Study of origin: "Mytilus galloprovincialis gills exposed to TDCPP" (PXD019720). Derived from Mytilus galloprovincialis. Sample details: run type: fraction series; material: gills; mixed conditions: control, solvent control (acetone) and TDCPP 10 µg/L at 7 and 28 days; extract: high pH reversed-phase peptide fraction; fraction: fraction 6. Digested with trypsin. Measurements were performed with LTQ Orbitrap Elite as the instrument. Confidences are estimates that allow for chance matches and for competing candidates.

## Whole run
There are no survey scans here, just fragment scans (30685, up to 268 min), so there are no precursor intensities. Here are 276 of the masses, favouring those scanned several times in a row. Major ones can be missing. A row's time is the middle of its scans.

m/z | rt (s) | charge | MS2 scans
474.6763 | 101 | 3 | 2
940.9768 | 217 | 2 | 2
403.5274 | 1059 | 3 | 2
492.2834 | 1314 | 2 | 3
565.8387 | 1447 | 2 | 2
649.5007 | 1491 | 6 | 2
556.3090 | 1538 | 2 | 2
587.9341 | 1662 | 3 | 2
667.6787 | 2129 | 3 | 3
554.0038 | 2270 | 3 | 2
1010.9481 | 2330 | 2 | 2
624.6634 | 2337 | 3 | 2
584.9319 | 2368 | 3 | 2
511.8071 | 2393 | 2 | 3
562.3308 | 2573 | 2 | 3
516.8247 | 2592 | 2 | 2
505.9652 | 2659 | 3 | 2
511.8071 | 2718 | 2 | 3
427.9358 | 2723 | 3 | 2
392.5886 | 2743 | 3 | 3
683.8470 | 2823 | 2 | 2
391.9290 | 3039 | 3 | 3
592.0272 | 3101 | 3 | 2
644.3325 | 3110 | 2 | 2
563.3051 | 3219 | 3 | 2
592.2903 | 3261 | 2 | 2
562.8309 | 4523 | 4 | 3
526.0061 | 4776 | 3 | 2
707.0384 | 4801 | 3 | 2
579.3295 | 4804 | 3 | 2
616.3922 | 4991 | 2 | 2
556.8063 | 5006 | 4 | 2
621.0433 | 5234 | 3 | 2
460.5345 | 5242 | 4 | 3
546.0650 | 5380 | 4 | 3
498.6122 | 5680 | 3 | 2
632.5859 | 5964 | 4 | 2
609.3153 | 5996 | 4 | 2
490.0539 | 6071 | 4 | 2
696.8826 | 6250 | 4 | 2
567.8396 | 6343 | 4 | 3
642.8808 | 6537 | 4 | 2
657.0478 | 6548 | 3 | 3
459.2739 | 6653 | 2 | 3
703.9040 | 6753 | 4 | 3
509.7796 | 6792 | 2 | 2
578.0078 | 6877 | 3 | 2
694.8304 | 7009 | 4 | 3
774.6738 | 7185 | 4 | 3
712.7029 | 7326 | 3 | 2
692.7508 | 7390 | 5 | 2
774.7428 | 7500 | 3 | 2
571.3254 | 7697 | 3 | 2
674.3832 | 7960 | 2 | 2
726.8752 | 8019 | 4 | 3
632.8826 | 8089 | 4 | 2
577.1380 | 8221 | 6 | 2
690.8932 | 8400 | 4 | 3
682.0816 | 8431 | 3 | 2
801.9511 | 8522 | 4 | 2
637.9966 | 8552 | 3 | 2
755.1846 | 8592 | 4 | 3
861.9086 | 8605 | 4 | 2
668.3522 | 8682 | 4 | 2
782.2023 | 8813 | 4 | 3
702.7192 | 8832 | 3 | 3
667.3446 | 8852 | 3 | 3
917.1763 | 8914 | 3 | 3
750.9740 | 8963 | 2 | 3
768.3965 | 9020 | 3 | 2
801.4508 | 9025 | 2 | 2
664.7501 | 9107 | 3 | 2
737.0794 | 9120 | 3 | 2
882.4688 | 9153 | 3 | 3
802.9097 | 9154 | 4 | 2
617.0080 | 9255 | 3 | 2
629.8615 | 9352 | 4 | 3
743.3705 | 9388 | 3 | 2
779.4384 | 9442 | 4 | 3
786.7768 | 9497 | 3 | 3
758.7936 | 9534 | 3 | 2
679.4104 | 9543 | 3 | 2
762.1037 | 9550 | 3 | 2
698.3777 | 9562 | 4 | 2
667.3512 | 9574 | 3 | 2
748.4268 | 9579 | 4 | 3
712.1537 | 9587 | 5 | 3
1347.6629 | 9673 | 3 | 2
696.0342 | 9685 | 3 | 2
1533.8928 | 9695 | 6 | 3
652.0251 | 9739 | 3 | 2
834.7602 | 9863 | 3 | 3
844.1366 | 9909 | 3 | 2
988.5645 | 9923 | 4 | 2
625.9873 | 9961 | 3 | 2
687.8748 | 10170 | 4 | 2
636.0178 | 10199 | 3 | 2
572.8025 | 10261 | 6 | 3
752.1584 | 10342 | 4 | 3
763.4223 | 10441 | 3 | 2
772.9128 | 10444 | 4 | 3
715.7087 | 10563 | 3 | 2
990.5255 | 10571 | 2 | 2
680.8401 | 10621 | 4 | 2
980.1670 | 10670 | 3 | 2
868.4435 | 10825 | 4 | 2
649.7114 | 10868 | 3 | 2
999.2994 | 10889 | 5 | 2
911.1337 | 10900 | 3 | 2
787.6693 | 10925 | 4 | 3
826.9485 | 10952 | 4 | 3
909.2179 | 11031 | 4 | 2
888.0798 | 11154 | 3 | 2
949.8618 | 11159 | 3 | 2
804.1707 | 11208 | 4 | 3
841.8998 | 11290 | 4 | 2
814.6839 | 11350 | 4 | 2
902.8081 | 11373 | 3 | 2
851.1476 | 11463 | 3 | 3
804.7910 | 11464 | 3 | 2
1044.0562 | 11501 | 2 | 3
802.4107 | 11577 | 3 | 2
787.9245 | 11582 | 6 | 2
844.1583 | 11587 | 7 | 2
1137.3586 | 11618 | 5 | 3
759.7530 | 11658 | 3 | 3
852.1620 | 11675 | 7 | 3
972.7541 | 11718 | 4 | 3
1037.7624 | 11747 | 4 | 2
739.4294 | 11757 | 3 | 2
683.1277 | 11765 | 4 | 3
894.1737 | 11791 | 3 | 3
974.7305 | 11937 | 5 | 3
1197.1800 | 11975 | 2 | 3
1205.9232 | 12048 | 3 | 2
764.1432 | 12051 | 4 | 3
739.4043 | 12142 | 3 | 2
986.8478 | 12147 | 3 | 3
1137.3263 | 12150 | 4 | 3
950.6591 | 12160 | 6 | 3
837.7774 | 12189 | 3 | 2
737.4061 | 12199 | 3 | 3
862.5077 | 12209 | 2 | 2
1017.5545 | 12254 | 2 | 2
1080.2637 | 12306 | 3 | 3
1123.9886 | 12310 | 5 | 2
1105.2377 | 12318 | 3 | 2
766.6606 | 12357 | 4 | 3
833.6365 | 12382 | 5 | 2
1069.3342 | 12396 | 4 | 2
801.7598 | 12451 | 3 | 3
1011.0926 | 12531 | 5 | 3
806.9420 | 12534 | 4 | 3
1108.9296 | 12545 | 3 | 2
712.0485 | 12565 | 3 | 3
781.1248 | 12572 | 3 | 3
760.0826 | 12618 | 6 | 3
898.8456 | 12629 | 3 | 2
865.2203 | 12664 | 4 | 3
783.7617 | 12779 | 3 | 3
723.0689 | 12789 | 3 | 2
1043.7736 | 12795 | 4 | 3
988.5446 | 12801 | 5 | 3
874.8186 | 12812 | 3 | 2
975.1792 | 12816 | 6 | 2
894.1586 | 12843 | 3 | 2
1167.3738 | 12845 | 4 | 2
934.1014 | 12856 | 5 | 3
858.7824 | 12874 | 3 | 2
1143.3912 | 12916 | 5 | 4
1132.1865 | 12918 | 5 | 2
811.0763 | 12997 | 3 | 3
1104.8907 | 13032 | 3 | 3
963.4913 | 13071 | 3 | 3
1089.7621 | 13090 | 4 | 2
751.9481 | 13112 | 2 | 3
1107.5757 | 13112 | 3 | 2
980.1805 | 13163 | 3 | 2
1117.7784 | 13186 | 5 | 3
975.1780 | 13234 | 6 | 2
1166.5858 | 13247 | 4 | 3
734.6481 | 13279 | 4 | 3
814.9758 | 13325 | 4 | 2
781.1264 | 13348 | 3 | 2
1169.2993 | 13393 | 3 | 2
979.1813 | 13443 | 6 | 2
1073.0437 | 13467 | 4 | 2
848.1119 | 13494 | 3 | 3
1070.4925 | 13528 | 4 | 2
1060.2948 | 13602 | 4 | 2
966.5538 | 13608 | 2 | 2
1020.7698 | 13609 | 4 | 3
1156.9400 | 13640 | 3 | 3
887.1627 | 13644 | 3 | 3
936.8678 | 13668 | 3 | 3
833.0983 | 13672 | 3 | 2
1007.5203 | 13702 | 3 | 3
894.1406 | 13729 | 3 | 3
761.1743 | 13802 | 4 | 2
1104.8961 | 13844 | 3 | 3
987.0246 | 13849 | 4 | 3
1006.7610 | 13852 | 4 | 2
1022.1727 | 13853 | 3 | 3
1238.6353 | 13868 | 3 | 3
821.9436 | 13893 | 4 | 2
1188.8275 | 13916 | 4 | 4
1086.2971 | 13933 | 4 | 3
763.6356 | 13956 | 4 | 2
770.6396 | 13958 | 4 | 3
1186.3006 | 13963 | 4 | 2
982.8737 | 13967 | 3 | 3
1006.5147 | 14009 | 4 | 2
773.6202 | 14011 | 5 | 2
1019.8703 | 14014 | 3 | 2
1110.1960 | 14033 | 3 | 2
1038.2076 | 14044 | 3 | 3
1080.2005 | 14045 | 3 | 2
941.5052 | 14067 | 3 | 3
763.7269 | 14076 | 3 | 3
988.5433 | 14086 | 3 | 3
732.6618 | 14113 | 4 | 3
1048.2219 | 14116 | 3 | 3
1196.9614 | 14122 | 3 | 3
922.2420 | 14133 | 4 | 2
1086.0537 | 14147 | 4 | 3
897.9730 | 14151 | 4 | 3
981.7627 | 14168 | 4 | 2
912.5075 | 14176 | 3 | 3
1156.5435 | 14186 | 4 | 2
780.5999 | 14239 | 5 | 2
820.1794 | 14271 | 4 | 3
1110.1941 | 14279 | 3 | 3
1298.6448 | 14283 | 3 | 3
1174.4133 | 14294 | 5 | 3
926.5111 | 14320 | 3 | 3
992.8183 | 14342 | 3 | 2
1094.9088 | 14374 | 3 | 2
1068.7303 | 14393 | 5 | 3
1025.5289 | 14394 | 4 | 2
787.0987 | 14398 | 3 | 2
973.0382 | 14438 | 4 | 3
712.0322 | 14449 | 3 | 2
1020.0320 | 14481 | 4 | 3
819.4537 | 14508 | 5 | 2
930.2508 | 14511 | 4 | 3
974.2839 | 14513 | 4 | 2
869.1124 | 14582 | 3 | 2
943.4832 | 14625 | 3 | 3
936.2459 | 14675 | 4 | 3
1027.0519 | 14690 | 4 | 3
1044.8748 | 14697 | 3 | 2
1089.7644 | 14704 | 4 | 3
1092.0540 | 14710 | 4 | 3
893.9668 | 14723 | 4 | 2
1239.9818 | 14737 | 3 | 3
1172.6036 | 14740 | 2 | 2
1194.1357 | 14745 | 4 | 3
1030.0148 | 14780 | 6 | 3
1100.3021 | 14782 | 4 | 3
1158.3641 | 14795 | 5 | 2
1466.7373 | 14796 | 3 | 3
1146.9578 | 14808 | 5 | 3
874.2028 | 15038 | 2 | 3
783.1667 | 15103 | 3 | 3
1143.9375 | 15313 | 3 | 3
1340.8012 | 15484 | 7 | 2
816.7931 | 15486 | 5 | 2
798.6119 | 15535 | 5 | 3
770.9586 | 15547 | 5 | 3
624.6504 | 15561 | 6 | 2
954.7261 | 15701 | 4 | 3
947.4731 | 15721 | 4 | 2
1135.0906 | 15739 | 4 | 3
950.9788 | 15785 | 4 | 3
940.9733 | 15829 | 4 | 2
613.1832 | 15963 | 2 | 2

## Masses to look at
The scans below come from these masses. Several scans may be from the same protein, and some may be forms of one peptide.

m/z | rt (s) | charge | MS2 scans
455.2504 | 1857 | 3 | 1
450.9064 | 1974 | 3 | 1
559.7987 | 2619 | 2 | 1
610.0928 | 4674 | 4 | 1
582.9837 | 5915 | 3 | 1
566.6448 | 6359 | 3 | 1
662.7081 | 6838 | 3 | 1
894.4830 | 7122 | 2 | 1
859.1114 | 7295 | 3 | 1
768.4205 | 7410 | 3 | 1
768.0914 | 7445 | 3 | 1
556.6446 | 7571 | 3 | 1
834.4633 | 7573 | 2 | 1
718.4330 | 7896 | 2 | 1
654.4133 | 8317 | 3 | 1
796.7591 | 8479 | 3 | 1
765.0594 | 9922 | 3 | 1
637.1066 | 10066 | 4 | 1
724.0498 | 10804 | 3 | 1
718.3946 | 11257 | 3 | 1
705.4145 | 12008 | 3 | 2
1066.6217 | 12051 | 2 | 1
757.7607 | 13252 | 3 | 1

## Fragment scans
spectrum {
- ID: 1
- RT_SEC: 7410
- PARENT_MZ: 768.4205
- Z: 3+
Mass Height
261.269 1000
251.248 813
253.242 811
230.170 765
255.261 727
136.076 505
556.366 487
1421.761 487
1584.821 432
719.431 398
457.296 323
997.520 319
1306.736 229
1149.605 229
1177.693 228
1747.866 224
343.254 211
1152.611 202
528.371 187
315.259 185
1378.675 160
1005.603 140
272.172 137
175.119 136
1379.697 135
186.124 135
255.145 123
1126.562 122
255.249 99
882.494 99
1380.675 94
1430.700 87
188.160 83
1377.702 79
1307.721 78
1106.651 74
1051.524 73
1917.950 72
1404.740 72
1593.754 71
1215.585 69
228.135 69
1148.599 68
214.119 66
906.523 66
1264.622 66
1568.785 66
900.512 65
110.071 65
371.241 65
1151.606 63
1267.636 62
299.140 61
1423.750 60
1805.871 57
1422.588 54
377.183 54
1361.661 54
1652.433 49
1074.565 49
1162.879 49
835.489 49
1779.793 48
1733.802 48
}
Best hit: [TMT6plex]-INVYYN[Deamidated]EATGGK[TMT6plex]YVPR
Posterior probability: 99%
From: Tubulin beta chain (MGAL_10B065237, A0A8B6EYF6)
Peak assignments:
136.076 imm Y
175.119 y1
186.124 y3^2+
214.119 internal NV
230.170 intact tag
255.145 y2-NH3
272.172 y2
315.259 a1
343.254 b1
371.241 y3
377.183 internal NVY
457.296 b2
528.371 a3
556.366 b3
719.431 b4
882.494 b5
997.520 b6
1005.603 y7
1106.651 y8
1126.562 b7
1177.693 y9
1306.736 y10
1404.740 y11-NH3
1421.761 y11
1584.821 y12

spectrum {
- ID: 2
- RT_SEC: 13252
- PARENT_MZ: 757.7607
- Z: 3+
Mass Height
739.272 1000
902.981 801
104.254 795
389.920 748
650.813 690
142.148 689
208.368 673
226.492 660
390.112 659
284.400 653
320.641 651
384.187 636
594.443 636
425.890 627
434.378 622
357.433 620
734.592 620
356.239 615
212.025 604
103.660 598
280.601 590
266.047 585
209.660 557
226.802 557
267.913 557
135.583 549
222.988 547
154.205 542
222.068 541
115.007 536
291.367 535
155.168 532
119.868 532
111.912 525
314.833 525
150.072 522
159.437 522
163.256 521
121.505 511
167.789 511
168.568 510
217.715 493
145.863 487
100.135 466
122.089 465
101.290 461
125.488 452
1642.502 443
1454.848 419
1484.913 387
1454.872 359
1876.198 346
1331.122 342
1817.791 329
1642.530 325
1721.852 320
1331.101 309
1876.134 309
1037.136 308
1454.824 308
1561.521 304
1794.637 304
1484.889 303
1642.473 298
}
Best hit: unknown

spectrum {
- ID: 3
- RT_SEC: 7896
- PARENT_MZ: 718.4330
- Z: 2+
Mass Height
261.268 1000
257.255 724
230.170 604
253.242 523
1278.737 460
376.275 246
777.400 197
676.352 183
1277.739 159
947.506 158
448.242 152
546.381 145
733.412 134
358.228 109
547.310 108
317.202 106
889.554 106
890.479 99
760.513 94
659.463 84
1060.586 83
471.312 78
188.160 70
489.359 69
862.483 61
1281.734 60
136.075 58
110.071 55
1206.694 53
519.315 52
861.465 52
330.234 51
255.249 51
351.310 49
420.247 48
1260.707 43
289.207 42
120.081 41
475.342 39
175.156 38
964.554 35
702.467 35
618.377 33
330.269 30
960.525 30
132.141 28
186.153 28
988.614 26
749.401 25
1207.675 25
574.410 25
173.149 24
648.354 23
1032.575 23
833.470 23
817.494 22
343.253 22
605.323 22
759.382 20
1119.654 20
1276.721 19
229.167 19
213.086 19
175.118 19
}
Best hit: [TMT6plex]-SMVETLGIK[TMT6plex]
Posterior probability: 99%
From: Major vault protein (MGAL_10B015705, A0A8B6H5L2)
Peak assignments:
230.170 intact tag
289.207 a1
317.202 b1
330.234 y4^2+
376.275 y1
420.247 a2
448.242 b2
489.359 y2
519.315 a3
546.381 y3
547.310 b3
648.354 a4
659.463 y4
676.352 b4
749.401 a5
759.382 b5-H2O
760.513 y5
777.400 b5
862.483 a6
889.554 y6
890.479 b6
947.506 b7
988.614 y7
1060.586 b8
1119.654 y8

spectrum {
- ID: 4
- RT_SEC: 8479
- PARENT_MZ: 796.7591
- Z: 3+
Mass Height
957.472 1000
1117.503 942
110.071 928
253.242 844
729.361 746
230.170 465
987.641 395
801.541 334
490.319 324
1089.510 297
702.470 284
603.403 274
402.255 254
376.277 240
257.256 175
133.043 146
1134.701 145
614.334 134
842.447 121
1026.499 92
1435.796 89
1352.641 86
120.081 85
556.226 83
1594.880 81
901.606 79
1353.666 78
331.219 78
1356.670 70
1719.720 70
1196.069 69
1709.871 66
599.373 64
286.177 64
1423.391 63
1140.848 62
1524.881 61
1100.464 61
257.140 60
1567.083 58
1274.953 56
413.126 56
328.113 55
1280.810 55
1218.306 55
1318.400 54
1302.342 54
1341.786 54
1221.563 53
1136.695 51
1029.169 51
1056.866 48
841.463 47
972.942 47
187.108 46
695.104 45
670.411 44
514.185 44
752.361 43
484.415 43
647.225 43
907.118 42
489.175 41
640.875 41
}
Best hit: [TMT6plex]-TAPDDIDC[Carbamidomethyl]HFSVVVINK[TMT6plex]
Posterior probability: 99%
From: Uncharacterized protein (MGAL_10B020862, A0A8B6ERS9)
Peak assignments:
110.071 imm H
120.081 imm F
133.043 imm C(cam)
187.108 internal SV
230.170 intact tag
286.177 internal SVV
328.113 internal PDD
331.219 b1
376.277 y1
402.255 b2
413.126 internal DC[Carbamidomethyl]H
490.319 y2
556.226 internal PDDID
603.403 y3
614.334 b4
702.470 y4
729.361 b5
801.541 y5
842.447 b6
957.472 b7
987.641 y7
1089.510 a8
1117.503 b8
1134.701 y8

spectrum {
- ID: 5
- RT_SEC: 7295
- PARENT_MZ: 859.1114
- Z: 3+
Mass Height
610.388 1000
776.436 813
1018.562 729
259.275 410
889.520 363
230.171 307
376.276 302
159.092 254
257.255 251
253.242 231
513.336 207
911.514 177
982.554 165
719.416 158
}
Best hit: [TMT6plex]-SITTSGIEC[Carbamidomethyl]QTWAATEPHK[TMT6plex]
Posterior probability: 99%
From: Uncharacterized protein (MGAL_10B020862, A0A8B6ERS9)
Peak assignments:
159.092 imm W
230.171 intact tag
376.276 y1
513.336 y2
610.388 y3
719.416 b5
776.436 b6
889.520 b7
911.514 y6
982.554 y7
1018.562 b8

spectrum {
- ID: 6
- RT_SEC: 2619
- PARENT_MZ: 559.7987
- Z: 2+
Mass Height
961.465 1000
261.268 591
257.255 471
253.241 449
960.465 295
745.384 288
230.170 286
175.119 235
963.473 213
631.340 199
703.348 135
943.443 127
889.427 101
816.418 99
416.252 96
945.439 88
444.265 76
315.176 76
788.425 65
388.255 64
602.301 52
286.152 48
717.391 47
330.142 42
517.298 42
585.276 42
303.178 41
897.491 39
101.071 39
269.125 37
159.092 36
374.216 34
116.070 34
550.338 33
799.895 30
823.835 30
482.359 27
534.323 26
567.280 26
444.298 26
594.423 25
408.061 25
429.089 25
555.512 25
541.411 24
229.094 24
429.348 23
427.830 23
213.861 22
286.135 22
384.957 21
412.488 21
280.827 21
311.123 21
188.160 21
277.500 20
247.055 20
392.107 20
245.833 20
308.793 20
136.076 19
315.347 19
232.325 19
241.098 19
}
Best hit: [TMT6plex]-WTNNAQR
Posterior probability: 99%
From: Golgi phosphoprotein 3 (MGAL_10B050106, A0A8B6F603)
Peak assignments:
101.071 imm Q
159.092 imm W
175.119 y1
230.170 intact tag
286.152 y2-NH3
303.178 y2
330.142 internal TNN
374.216 y3
388.255 a1
416.252 b1
517.298 b2
585.276 y5-NH3
602.301 y5
631.340 b3
703.348 y6
717.391 a4
745.384 b4
788.425 a5
816.418 b5

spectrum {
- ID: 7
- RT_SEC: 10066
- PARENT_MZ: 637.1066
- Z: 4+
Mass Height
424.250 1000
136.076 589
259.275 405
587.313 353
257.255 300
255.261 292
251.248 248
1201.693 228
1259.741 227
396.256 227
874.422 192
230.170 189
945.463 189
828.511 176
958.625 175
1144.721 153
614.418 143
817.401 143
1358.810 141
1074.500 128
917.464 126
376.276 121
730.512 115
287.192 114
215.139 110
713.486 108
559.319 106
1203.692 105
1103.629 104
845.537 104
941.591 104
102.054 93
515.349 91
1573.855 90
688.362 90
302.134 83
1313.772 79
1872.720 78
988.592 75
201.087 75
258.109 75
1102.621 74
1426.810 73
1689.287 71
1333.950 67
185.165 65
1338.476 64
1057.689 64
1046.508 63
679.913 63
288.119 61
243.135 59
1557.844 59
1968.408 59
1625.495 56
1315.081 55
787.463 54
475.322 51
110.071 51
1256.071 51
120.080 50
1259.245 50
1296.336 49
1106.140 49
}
Best hit: [TMT6plex]-GHYTEGAELVDSVLDVVRK[TMT6plex]
Posterior probability: 99%
From: Tubulin beta chain (MGAL_10B065237, A0A8B6EYF6)
Peak assignments:
102.054 imm E
110.071 imm H
136.076 imm Y
201.087 internal AE
215.139 internal EL-CO
230.170 intact tag
243.135 internal EL
258.109 internal EGA
287.192 b1
288.119 internal TEG
302.134 internal VDS
376.276 y1
396.256 a2
424.250 b2
515.349 y2-NH3
559.319 a3
587.313 b3
614.418 y3-NH3
679.913 y10^2+
688.362 b4
713.486 y4-NH3
730.512 y4
817.401 b5
828.511 y5-NH3
845.537 y5
874.422 b6
917.464 a7
941.591 y6-NH3
945.463 b7
958.625 y6
1046.508 a8
1057.689 y7
1074.500 b8
1144.721 y8
1259.741 y9
1358.810 y10

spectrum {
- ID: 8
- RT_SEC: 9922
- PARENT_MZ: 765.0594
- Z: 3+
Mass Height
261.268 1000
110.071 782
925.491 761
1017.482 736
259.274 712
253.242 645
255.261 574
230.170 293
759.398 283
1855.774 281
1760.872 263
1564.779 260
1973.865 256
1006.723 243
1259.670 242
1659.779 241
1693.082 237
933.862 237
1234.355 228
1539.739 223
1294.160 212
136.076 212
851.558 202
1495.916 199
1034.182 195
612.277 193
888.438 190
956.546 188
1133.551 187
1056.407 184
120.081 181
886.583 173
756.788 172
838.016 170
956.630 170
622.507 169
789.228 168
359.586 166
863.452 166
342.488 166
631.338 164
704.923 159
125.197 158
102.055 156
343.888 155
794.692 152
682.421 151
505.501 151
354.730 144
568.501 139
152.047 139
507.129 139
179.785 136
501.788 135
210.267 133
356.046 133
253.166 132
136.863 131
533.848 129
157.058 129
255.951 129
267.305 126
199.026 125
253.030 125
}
Best hit: [TMT6plex]-GTWGQEEHTIPYFPFVR
Posterior probability: 90%
From: Galectin (MGAL_10B084920, A0A8B6FSB2)
Peak assignments:
102.055 imm E
110.071 imm H
120.081 imm F
136.076 imm Y
230.170 intact tag
631.338 b4
759.398 b5
888.438 b6
925.491 y7
1017.482 b7

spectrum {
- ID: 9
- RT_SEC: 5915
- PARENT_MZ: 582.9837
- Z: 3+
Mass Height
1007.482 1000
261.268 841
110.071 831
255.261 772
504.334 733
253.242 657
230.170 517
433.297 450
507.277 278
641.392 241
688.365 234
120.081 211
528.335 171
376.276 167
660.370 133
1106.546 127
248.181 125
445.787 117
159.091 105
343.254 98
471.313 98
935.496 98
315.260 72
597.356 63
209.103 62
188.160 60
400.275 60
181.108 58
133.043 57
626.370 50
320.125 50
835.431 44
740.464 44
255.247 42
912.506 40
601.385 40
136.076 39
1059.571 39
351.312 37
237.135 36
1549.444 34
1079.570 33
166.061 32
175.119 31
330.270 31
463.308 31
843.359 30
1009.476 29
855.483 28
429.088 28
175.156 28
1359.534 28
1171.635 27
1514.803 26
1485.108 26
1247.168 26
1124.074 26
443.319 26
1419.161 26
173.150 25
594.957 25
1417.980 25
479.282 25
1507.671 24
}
Best hit: [TMT6plex]-LGAGC[Carbamidomethyl]FGDVHAGK[TMT6plex]
Posterior probability: 99%
From: Tyrosine-protein kinase (MGAL_10B062875, A0A8B6HGT8)
Peak assignments:
110.071 imm H
120.081 imm F
133.043 imm C(cam)
181.108 internal HA-CO
209.103 internal HA
230.170 intact tag
237.135 internal VH
315.260 a1
320.125 internal FGD
343.254 b1
376.276 y1
400.275 b2
433.297 y2
443.319 a3
471.313 b3
504.334 y3
528.335 b4
641.392 y4
660.370 a5
688.365 b5
740.464 y5
835.431 b6
855.483 y6
912.506 y7
1007.482 b8
1059.571 y8
1106.546 b9

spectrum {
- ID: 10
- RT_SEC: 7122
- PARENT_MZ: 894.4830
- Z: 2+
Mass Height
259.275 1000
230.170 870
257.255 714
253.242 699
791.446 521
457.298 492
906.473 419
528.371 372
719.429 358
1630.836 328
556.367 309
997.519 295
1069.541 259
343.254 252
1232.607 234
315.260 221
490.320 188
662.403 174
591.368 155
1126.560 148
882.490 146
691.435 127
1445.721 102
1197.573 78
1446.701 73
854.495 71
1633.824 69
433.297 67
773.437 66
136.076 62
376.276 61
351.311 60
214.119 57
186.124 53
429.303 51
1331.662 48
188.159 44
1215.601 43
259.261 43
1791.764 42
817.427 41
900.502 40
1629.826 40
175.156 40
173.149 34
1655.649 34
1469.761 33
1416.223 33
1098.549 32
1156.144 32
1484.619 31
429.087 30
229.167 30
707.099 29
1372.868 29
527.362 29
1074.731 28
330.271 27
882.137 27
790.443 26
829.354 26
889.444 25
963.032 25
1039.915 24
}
Compared with scan 1, this peptide measures about 515.29 Da lighter. Recurring here: that scan's b1, b2, b3, b4, b5, b6 and b7. Moved by the same mass: scan 1's y7 to 490.320 (y3 here), y8 to 591.368 (y4 here), y9 to 662.403 (y5 here), y10 to 791.446 (y6 here), y11 to 906.473 (y7 here).
Best hit: [TMT6plex]-INVYYN[Deamidated]EATGGK[TMT6plex]
Posterior probability: 99%
From: Tubulin beta chain (MGAL_10B065237, A0A8B6EYF6)
Peak assignments:
136.076 imm Y
186.124 internal NV-CO
214.119 internal NV
230.170 intact tag
315.260 a1
343.254 b1
376.276 y1
429.303 a2
433.297 y2
457.298 b2
490.320 y3
528.371 a3
556.367 b3
591.368 y4
662.403 y5
691.435 a4
719.429 b4
773.437 y6-H2O
791.446 y6
854.495 a5
882.490 b5
889.444 y7-NH3
906.473 y7
997.519 b6
1069.541 y8
1126.560 b7
1232.607 y9
1331.662 y10
1445.721 y11

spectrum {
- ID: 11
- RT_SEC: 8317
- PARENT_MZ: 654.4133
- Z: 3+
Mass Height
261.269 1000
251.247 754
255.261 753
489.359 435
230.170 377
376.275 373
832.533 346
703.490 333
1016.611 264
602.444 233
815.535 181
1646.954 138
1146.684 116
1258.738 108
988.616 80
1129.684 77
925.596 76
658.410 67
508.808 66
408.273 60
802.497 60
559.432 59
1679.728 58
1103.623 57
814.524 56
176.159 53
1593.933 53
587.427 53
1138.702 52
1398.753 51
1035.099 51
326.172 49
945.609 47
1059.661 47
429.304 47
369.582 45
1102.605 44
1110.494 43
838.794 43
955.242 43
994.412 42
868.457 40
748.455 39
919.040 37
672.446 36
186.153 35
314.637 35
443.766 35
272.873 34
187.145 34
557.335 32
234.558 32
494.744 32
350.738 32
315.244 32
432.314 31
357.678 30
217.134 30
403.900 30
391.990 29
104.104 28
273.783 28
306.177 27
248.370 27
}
Best hit: [TMT6plex]-K[TMT6plex]LDSNIETLLK[TMT6plex]
Posterior probability: 99%
From: Major vault protein (MGAL_10B015705, A0A8B6H5L2)
Peak assignments:
230.170 intact tag
376.275 y1
408.273 b3^2+
489.359 y2
508.808 b5^2+
559.432 a1
587.427 b1
602.444 y3
703.490 y4
814.524 y5-H2O
815.535 b3
832.533 y5
945.609 y6
988.616 a5
1016.611 b5
1059.661 y7
1129.684 b6
1146.684 y8
1258.738 b7

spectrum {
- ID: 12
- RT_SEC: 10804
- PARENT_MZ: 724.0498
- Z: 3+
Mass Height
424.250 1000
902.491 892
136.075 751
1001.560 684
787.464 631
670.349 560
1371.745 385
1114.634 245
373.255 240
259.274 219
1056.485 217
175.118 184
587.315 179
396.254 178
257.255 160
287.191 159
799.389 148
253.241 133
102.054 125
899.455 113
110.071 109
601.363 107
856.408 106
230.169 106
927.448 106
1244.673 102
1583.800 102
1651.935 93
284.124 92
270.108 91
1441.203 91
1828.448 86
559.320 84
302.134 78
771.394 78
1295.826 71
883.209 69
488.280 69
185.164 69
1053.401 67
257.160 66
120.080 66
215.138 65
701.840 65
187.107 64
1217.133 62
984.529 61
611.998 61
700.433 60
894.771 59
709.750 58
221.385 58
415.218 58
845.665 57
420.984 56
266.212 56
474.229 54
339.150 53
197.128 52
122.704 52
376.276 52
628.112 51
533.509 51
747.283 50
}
Against scan 7, the neutral mass is about 375.27 Da lighter. The peaks in common include that scan's b1, b2 and b3.
Best hit: [TMT6plex]-GHYT[Dehydrated]EGAELVDSVLDVVR
Posterior probability: 75%
Other contenders: [TMT6plex]-GHYTE[Dehydrated]GAELVDSVLDVVR 15%
Positional isomers that this scan does not fully resolve.
From: Tubulin beta chain (MGAL_10B065237, A0A8B6EYF6)
Peak assignments, taking the likeliest candidate:
102.054 imm E
110.071 imm H
136.075 imm Y
175.118 y1
187.107 internal SV
230.169 intact tag
257.160 y2-NH3
270.108 internal T[Dehydrated]EG
284.124 internal VDS-H2O
287.191 b1
302.134 internal VDS
373.255 y3
396.254 a2
415.218 internal LVDS
424.250 b2
488.280 y4
559.320 a3
587.315 b3
601.363 y5
670.349 b4
700.433 y6
771.394 a5
787.464 y7
799.389 b5
856.408 b6
899.455 a7
902.491 y8
927.448 b7
984.529 y9-NH3
1001.560 y9
1056.485 b8
1114.634 y10
1371.745 y13

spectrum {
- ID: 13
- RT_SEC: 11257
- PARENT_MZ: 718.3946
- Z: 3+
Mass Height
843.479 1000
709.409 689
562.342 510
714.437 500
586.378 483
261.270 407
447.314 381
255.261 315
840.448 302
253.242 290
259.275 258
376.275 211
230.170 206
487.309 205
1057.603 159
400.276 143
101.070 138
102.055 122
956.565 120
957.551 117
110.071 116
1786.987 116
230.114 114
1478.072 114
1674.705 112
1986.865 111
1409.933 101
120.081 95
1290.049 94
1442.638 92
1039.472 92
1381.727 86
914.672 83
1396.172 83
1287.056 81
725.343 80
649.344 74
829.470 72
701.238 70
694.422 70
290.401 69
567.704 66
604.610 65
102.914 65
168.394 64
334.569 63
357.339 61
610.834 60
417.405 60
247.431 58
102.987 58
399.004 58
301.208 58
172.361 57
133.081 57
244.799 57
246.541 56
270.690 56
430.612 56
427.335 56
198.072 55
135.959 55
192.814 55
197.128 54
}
Best hit: [TMT6plex]-AVSVQELTQQMFDAK[TMT6plex]
Posterior probability: 99%
From: a variant or close relative of Tubulin beta chain (MGAL_10B065237, A0A8B6EYF6)
Peak assignments:
101.070 imm Q
102.055 imm E
120.081 imm F
230.114 internal TQ
230.170 intact tag
301.208 b1
376.275 y1
400.276 b2
447.314 y2
487.309 b3
562.342 y3
586.378 b4
709.409 y4
714.437 b5
840.448 y5
843.479 b6
956.565 b7
1057.603 b8

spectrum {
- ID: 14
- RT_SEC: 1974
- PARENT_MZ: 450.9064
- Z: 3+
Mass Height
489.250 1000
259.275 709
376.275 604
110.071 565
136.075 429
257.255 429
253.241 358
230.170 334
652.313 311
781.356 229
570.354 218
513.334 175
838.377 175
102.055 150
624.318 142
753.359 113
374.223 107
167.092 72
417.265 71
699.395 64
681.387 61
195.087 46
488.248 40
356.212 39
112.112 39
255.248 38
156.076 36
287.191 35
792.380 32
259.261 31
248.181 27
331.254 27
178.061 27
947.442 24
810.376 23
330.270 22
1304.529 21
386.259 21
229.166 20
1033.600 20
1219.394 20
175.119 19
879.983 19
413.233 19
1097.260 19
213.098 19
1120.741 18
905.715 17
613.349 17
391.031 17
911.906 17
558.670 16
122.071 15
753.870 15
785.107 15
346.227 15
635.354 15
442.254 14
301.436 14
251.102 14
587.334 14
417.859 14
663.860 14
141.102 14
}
Best hit: [TMT6plex]-GSDYEGHK[TMT6plex]
Posterior probability: 99%
From: Uncharacterized protein (MGAL_10B020862, A0A8B6ERS9)
Peak assignments:
102.055 imm E
110.071 imm H
136.075 imm Y
167.092 internal GH-CO
195.087 internal GH
230.170 intact tag
287.191 b1
346.227 a2
356.212 b2-H2O
374.223 b2
376.275 y1
489.250 b3
513.334 y2
570.354 y3
624.318 a4
652.313 b4
681.387 y4-H2O
699.395 y4
753.359 a5
781.356 b5
810.376 a6
838.377 b6

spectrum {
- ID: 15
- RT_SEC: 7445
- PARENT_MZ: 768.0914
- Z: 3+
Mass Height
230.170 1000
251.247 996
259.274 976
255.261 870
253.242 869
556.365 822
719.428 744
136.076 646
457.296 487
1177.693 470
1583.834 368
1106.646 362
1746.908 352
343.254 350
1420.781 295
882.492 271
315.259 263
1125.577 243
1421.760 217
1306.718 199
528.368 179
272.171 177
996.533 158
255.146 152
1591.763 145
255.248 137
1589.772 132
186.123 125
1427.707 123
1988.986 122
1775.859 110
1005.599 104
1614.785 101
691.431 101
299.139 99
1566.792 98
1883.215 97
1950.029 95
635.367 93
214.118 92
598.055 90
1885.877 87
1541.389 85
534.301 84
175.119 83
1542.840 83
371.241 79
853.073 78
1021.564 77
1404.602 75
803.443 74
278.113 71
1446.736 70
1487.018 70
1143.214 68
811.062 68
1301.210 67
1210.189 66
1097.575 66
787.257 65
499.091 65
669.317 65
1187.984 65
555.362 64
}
Relative to scan 1, the neutral mass is about 0.99 Da lighter. Recurring here: scan 1's y1, y2, y3, y3^2+, y7, y8, y9 and y10. Shifted by that mass: scan 1's b6 to 996.533, b7 to 1125.577, y11 to 1420.781, y12 to 1583.834.
Best hit: [TMT6plex]-INVYYNEATGGK[TMT6plex]YVPR
Posterior probability: 99%
From: Tubulin beta chain (MGAL_10B065237, A0A8B6EYF6)
Peak assignments:
136.076 imm Y
175.119 y1
186.123 y3^2+
214.118 internal NV
230.170 intact tag
255.146 y2-NH3
272.171 y2
278.113 internal YN
315.259 a1
343.254 b1
371.241 y3
457.296 b2
528.368 a3
534.301 y4
556.365 b3
635.367 internal GGK[TMT6plex]Y
691.431 a4
719.428 b4
882.492 b5
996.533 b6
1005.599 y7
1097.575 a7
1106.646 y8
1125.577 b7
1177.693 y9
1306.718 y10
1420.781 y11
1583.834 y12
1746.908 y13

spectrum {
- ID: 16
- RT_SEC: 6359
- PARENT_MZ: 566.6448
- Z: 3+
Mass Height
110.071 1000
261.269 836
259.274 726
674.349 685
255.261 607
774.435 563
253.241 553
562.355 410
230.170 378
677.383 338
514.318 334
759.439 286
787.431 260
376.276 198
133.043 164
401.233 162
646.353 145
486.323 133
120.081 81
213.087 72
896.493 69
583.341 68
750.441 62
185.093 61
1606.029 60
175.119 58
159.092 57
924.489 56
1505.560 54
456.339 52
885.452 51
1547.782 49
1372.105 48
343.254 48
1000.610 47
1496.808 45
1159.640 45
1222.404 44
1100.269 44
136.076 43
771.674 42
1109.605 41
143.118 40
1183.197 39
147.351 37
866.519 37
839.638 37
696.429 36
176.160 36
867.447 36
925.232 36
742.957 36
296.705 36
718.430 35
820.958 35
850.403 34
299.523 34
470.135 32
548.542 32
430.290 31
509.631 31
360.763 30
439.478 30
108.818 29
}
Best hit: [TMT6plex]-NGIC[Carbamidomethyl]LHPDWK[TMT6plex]
Posterior probability: 99%
From: CUB domain-containing protein (MGAL_10B092198, A0A8B6EFL6)
Peak assignments:
110.071 imm H
133.043 imm C(cam)
159.092 imm W
185.093 internal PD-CO
213.087 internal PD
230.170 intact tag
376.276 y1
401.233 b2
486.323 a3
514.318 b3
562.355 y2
646.353 a4
674.349 b4
677.383 y3
759.439 a5
774.435 y4
787.431 b5
896.493 a6
924.489 b6

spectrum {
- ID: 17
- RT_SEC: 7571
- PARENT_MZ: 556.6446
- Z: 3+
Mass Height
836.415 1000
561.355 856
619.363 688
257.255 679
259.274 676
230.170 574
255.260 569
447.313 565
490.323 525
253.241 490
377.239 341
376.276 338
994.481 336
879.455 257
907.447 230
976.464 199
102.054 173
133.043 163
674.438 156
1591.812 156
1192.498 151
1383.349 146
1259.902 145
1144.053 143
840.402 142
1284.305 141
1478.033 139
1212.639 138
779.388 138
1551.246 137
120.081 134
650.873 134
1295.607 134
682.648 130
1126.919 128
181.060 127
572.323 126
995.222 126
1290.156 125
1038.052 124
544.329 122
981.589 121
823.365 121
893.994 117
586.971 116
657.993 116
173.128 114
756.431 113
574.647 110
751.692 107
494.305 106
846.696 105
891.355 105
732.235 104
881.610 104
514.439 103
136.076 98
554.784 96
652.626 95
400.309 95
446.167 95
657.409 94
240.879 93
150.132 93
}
Best hit: [TMT6plex]-FLEC[Carbamidomethyl]GASLNAK[TMT6plex]
Posterior probability: 99%
From: CUB domain-containing protein (MGAL_10B092198, A0A8B6EFL6)
Peak assignments:
102.054 imm E
120.081 imm F
133.043 imm C(cam)
230.170 intact tag
376.276 y1
377.239 b1
447.313 y2
490.323 b2
544.329 y3-NH3
561.355 y3
619.363 b3
657.409 y4-NH3
674.438 y4
779.388 b4
836.415 b5
879.455 a6
907.447 b6
976.464 b7-H2O
994.481 b7

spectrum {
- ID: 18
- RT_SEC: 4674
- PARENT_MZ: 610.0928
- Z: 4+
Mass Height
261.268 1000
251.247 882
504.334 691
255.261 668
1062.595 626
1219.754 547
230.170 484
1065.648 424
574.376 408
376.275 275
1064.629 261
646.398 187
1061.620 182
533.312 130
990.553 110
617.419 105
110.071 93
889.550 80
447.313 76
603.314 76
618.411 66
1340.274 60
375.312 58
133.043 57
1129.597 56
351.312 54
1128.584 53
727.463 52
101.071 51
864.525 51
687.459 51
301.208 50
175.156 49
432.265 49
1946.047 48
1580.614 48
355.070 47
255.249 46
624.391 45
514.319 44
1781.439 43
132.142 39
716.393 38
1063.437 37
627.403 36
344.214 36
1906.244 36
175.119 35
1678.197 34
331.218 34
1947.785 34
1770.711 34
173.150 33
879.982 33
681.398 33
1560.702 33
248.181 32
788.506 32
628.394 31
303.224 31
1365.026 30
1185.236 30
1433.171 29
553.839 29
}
Best hit: [TMT6plex]-REIVHLQAGQC[Carbamidomethyl]GNQIGAK[TMT6plex]
Posterior probability: 45%
Other contenders: [TMT6plex]-REIVHIQAGQC[Carbamidomethyl]GNQIGAK[TMT6plex] 45%
Mass alone cannot separate the I and L versions.
From: Tubulin beta chain (MGAL_10B065237, A0A8B6EYF6)
Peak assignments, taking the likeliest candidate:
101.071 imm Q
110.071 imm H
133.043 imm C(cam)
230.170 intact tag
376.275 y1
447.313 y2
504.334 y3
617.419 y4
628.394 b3
681.398 b10^2+
727.463 b4
864.525 b5

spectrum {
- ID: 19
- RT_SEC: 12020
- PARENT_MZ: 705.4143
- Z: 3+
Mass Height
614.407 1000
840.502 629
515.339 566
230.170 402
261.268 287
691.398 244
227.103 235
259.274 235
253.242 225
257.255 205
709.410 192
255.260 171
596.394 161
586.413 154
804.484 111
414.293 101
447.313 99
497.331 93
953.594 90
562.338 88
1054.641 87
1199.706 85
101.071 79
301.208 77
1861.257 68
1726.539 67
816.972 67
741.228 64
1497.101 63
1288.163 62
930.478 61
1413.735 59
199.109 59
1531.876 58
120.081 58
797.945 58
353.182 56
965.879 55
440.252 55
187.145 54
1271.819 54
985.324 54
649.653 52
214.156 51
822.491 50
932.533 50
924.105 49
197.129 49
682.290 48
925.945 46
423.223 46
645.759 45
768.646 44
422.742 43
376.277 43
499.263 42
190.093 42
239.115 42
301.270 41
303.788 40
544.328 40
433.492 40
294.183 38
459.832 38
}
Best hit: none found

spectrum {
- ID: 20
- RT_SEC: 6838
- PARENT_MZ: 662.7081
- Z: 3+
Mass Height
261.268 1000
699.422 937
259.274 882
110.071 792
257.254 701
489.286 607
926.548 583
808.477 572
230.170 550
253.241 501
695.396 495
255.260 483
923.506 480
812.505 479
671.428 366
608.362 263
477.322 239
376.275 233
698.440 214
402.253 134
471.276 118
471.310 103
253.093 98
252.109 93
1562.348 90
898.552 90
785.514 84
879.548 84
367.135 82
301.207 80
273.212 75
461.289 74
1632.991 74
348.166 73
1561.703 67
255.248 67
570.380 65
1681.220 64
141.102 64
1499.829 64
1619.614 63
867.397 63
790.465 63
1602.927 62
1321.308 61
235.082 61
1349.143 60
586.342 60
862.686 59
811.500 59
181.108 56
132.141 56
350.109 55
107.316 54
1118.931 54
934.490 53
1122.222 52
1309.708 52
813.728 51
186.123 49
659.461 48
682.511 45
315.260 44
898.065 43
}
Best hit: [TMT6plex]-ATSPLLNHDLSMTK[TMT6plex]
Posterior probability: 99%
From: CUB domain-containing protein (MGAL_10B092198, A0A8B6EFL6)
Peak assignments:
110.071 imm H
230.170 intact tag
252.109 internal NH
253.093 internal HD
273.212 a1
301.207 b1
367.135 internal NHD
376.275 y1
402.253 b2
461.289 a3
471.276 b3-H2O
477.322 y2
489.286 b3
586.342 b4
608.362 y3
671.428 a5
695.396 y4
699.422 b5
790.465 y5-H2O
808.477 y5
812.505 b6
898.552 a7
923.506 y6
926.548 b7

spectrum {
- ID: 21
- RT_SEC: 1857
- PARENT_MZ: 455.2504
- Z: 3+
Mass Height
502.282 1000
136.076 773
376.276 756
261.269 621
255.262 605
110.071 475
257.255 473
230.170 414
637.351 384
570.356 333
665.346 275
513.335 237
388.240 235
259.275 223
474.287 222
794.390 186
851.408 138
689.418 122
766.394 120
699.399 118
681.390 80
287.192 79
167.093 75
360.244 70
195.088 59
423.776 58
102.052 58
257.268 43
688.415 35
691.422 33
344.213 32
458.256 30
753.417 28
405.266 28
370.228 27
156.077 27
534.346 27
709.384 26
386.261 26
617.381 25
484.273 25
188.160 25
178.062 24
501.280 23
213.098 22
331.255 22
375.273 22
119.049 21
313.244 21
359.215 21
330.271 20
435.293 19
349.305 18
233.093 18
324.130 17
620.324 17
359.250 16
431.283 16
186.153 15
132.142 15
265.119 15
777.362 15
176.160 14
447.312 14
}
Best hit: [TMT6plex]-GTNYEGHK[TMT6plex]
Posterior probability: 99%
From: a variant or close relative of Uncharacterized protein (MGAL_10B020862, A0A8B6ERS9)
Peak assignments:
110.071 imm H
136.076 imm Y
167.093 internal GH-CO
195.088 internal GH
230.170 intact tag
287.192 b1
324.130 internal EGH
359.250 y1-NH3
360.244 a2
370.228 b2-H2O
376.276 y1
388.240 b2
474.287 a3
484.273 b3-H2O
502.282 b3
513.335 y2
570.356 y3
637.351 a4
665.346 b4
681.390 y4-H2O
699.399 y4
766.394 a5
777.362 b5-NH3
794.390 b5
851.408 b6

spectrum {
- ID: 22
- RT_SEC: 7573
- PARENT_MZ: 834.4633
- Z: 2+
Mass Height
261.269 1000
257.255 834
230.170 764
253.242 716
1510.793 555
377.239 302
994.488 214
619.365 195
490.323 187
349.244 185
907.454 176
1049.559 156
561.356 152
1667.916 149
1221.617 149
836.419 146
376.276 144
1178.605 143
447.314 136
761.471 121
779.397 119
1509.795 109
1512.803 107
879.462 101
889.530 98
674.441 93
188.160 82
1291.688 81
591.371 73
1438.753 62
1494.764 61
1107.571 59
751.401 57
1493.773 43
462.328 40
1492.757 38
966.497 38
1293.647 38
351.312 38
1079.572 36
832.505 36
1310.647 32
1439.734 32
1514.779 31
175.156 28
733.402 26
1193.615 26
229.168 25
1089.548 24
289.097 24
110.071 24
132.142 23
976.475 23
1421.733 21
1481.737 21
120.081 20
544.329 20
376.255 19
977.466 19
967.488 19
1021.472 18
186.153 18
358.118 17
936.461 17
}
Same neutral mass as scan 17, at another charge and at about the same time. Shared peaks include that scan's b4, b5, b6, b7, y1, y2, y3 and y4.
Best hit: [TMT6plex]-FLEC[Carbamidomethyl]GASLNAK[TMT6plex]
Posterior probability: 99%
From: CUB domain-containing protein (MGAL_10B092198, A0A8B6EFL6)
Peak assignments:
120.081 imm F
230.170 intact tag
289.097 internal C[Carbamidomethyl]GA
349.244 a1
376.276 y1
377.239 b1
447.314 y2
462.328 a2
490.323 b2
544.329 y3-NH3
561.356 y3
591.371 a3
619.365 b3
674.441 y4
751.401 a4
761.471 y5
779.397 b4
832.505 y6
836.419 b5
879.462 a6
889.530 y7
907.454 b6
966.497 a7
976.475 b7-H2O
994.488 b7
1049.559 y8
1079.572 a8
1107.571 b8
1178.605 y9
1193.615 a9
1221.617 b9
1291.688 y10
1667.916 precursor

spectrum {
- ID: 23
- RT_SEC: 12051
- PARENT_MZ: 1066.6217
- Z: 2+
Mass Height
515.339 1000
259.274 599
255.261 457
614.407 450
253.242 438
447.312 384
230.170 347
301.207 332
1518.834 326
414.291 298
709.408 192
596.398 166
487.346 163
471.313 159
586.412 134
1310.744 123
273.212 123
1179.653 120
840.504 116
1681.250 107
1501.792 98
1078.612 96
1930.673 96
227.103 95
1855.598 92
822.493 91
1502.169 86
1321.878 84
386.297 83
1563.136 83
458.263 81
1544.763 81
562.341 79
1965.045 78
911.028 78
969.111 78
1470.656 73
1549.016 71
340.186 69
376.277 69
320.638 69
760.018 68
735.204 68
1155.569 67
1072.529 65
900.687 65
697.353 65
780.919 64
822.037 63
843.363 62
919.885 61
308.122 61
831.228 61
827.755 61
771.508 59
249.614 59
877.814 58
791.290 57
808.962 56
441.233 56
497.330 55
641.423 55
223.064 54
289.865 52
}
Best hit: [TMT6plex]-ALTVPELTQQIFDAK[TMT6plex]
Posterior probability: 99%
From: a variant or close relative of Tubulin beta chain (MGAL_10B065237, A0A8B6EYF6)
Peak assignments:
227.103 internal PE
230.170 intact tag
273.212 a1
301.207 b1
340.186 internal PEL
376.277 y1
386.297 a2
414.291 b2
441.233 internal PELT
447.312 y2
487.346 a3
497.330 b3-H2O
515.339 b3
562.341 y3
586.412 a4
596.398 b4-H2O
614.407 b4
697.353 internal PELTQQ
709.408 y4
822.493 y5
840.504 b6
1078.612 y7
1179.653 y8
1310.744 b10
1518.834 y11

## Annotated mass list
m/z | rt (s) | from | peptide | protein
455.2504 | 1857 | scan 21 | [TMT6plex]-GTNYEGHK[TMT6plex] | a variant or close relative of Uncharacterized protein (A0A8B6ERS9)
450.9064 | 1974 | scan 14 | [TMT6plex]-GSDYEGHK[TMT6plex] | Uncharacterized protein (A0A8B6ERS9)
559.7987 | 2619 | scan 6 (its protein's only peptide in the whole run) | [TMT6plex]-WTNNAQR | Golgi phosphoprotein 3 (A0A8B6F603) (rests on one peptide)
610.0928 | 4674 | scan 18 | [TMT6plex]-REIVHLQAGQC[Carbamidomethyl]GNQIGAK[TMT6plex] (I or L uncertain) | Tubulin beta chain (A0A8B6EYF6)
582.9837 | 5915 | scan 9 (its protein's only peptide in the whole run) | [TMT6plex]-LGAGC[Carbamidomethyl]FGDVHAGK[TMT6plex] | Tyrosine-protein kinase (A0A8B6HGT8) (rests on one peptide)
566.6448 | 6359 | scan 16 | [TMT6plex]-NGIC[Carbamidomethyl]LHPDWK[TMT6plex] | CUB domain-containing protein (A0A8B6EFL6)
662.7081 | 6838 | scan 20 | [TMT6plex]-ATSPLLNHDLSMTK[TMT6plex] | CUB domain-containing protein (A0A8B6EFL6)
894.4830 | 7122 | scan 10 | [TMT6plex]-INVYYN[Deamidated]EATGGK[TMT6plex] | Tubulin beta chain (A0A8B6EYF6)
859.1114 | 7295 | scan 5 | [TMT6plex]-SITTSGIEC[Carbamidomethyl]QTWAATEPHK[TMT6plex] | Uncharacterized protein (A0A8B6ERS9)
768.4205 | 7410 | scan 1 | [TMT6plex]-INVYYN[Deamidated]EATGGK[TMT6plex]YVPR | Tubulin beta chain (A0A8B6EYF6)
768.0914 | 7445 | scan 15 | [TMT6plex]-INVYYNEATGGK[TMT6plex]YVPR | Tubulin beta chain (A0A8B6EYF6)
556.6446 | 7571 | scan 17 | [TMT6plex]-FLEC[Carbamidomethyl]GASLNAK[TMT6plex] | CUB domain-containing protein (A0A8B6EFL6)
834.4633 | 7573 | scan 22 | [TMT6plex]-FLEC[Carbamidomethyl]GASLNAK[TMT6plex] | CUB domain-containing protein (A0A8B6EFL6)
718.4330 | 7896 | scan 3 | [TMT6plex]-SMVETLGIK[TMT6plex] | Major vault protein (A0A8B6H5L2)
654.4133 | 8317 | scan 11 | [TMT6plex]-K[TMT6plex]LDSNIETLLK[TMT6plex] | Major vault protein (A0A8B6H5L2)
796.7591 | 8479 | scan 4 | [TMT6plex]-TAPDDIDC[Carbamidomethyl]HFSVVVINK[TMT6plex] | Uncharacterized protein (A0A8B6ERS9)
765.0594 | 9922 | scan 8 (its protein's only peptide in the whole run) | [TMT6plex]-GTWGQEEHTIPYFPFVR | Galectin (A0A8B6FSB2) (rests on one peptide)
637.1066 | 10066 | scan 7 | [TMT6plex]-GHYTEGAELVDSVLDVVRK[TMT6plex] | Tubulin beta chain (A0A8B6EYF6)
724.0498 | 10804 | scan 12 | [TMT6plex]-GHYT[Dehydrated]EGAELVDSVLDVVR (site uncertain) | Tubulin beta chain (A0A8B6EYF6)
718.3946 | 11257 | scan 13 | [TMT6plex]-AVSVQELTQQMFDAK[TMT6plex] | a variant or close relative of Tubulin beta chain (A0A8B6EYF6)
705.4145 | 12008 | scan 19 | not assigned | -
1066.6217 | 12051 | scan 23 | [TMT6plex]-ALTVPELTQQIFDAK[TMT6plex] | a variant or close relative of Tubulin beta chain (A0A8B6EYF6)
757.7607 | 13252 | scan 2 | not assigned | -

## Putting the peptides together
- Scans 1, 7, 10, 12, 13, 15, 18 and 23: 7 peptides of Tubulin beta chain (MGAL_10B065237, A0A8B6EYF6) or of its close relatives.
- Scans 3 and 11: 2 peptides of Major vault protein (MGAL_10B015705, A0A8B6H5L2). These scans cover residues 254-264 and 626-634 of its 684 residues.
- Scans 4, 5, 14 and 21: 4 peptides of Uncharacterized protein (MGAL_10B020862, A0A8B6ERS9) or of its close relatives.
- Scans 16, 17, 20 and 22: 3 peptides of CUB domain-containing protein (MGAL_10B092198, A0A8B6EFL6). These scans cover residues 537-547, 605-618 and 667-676 of its 748 residues.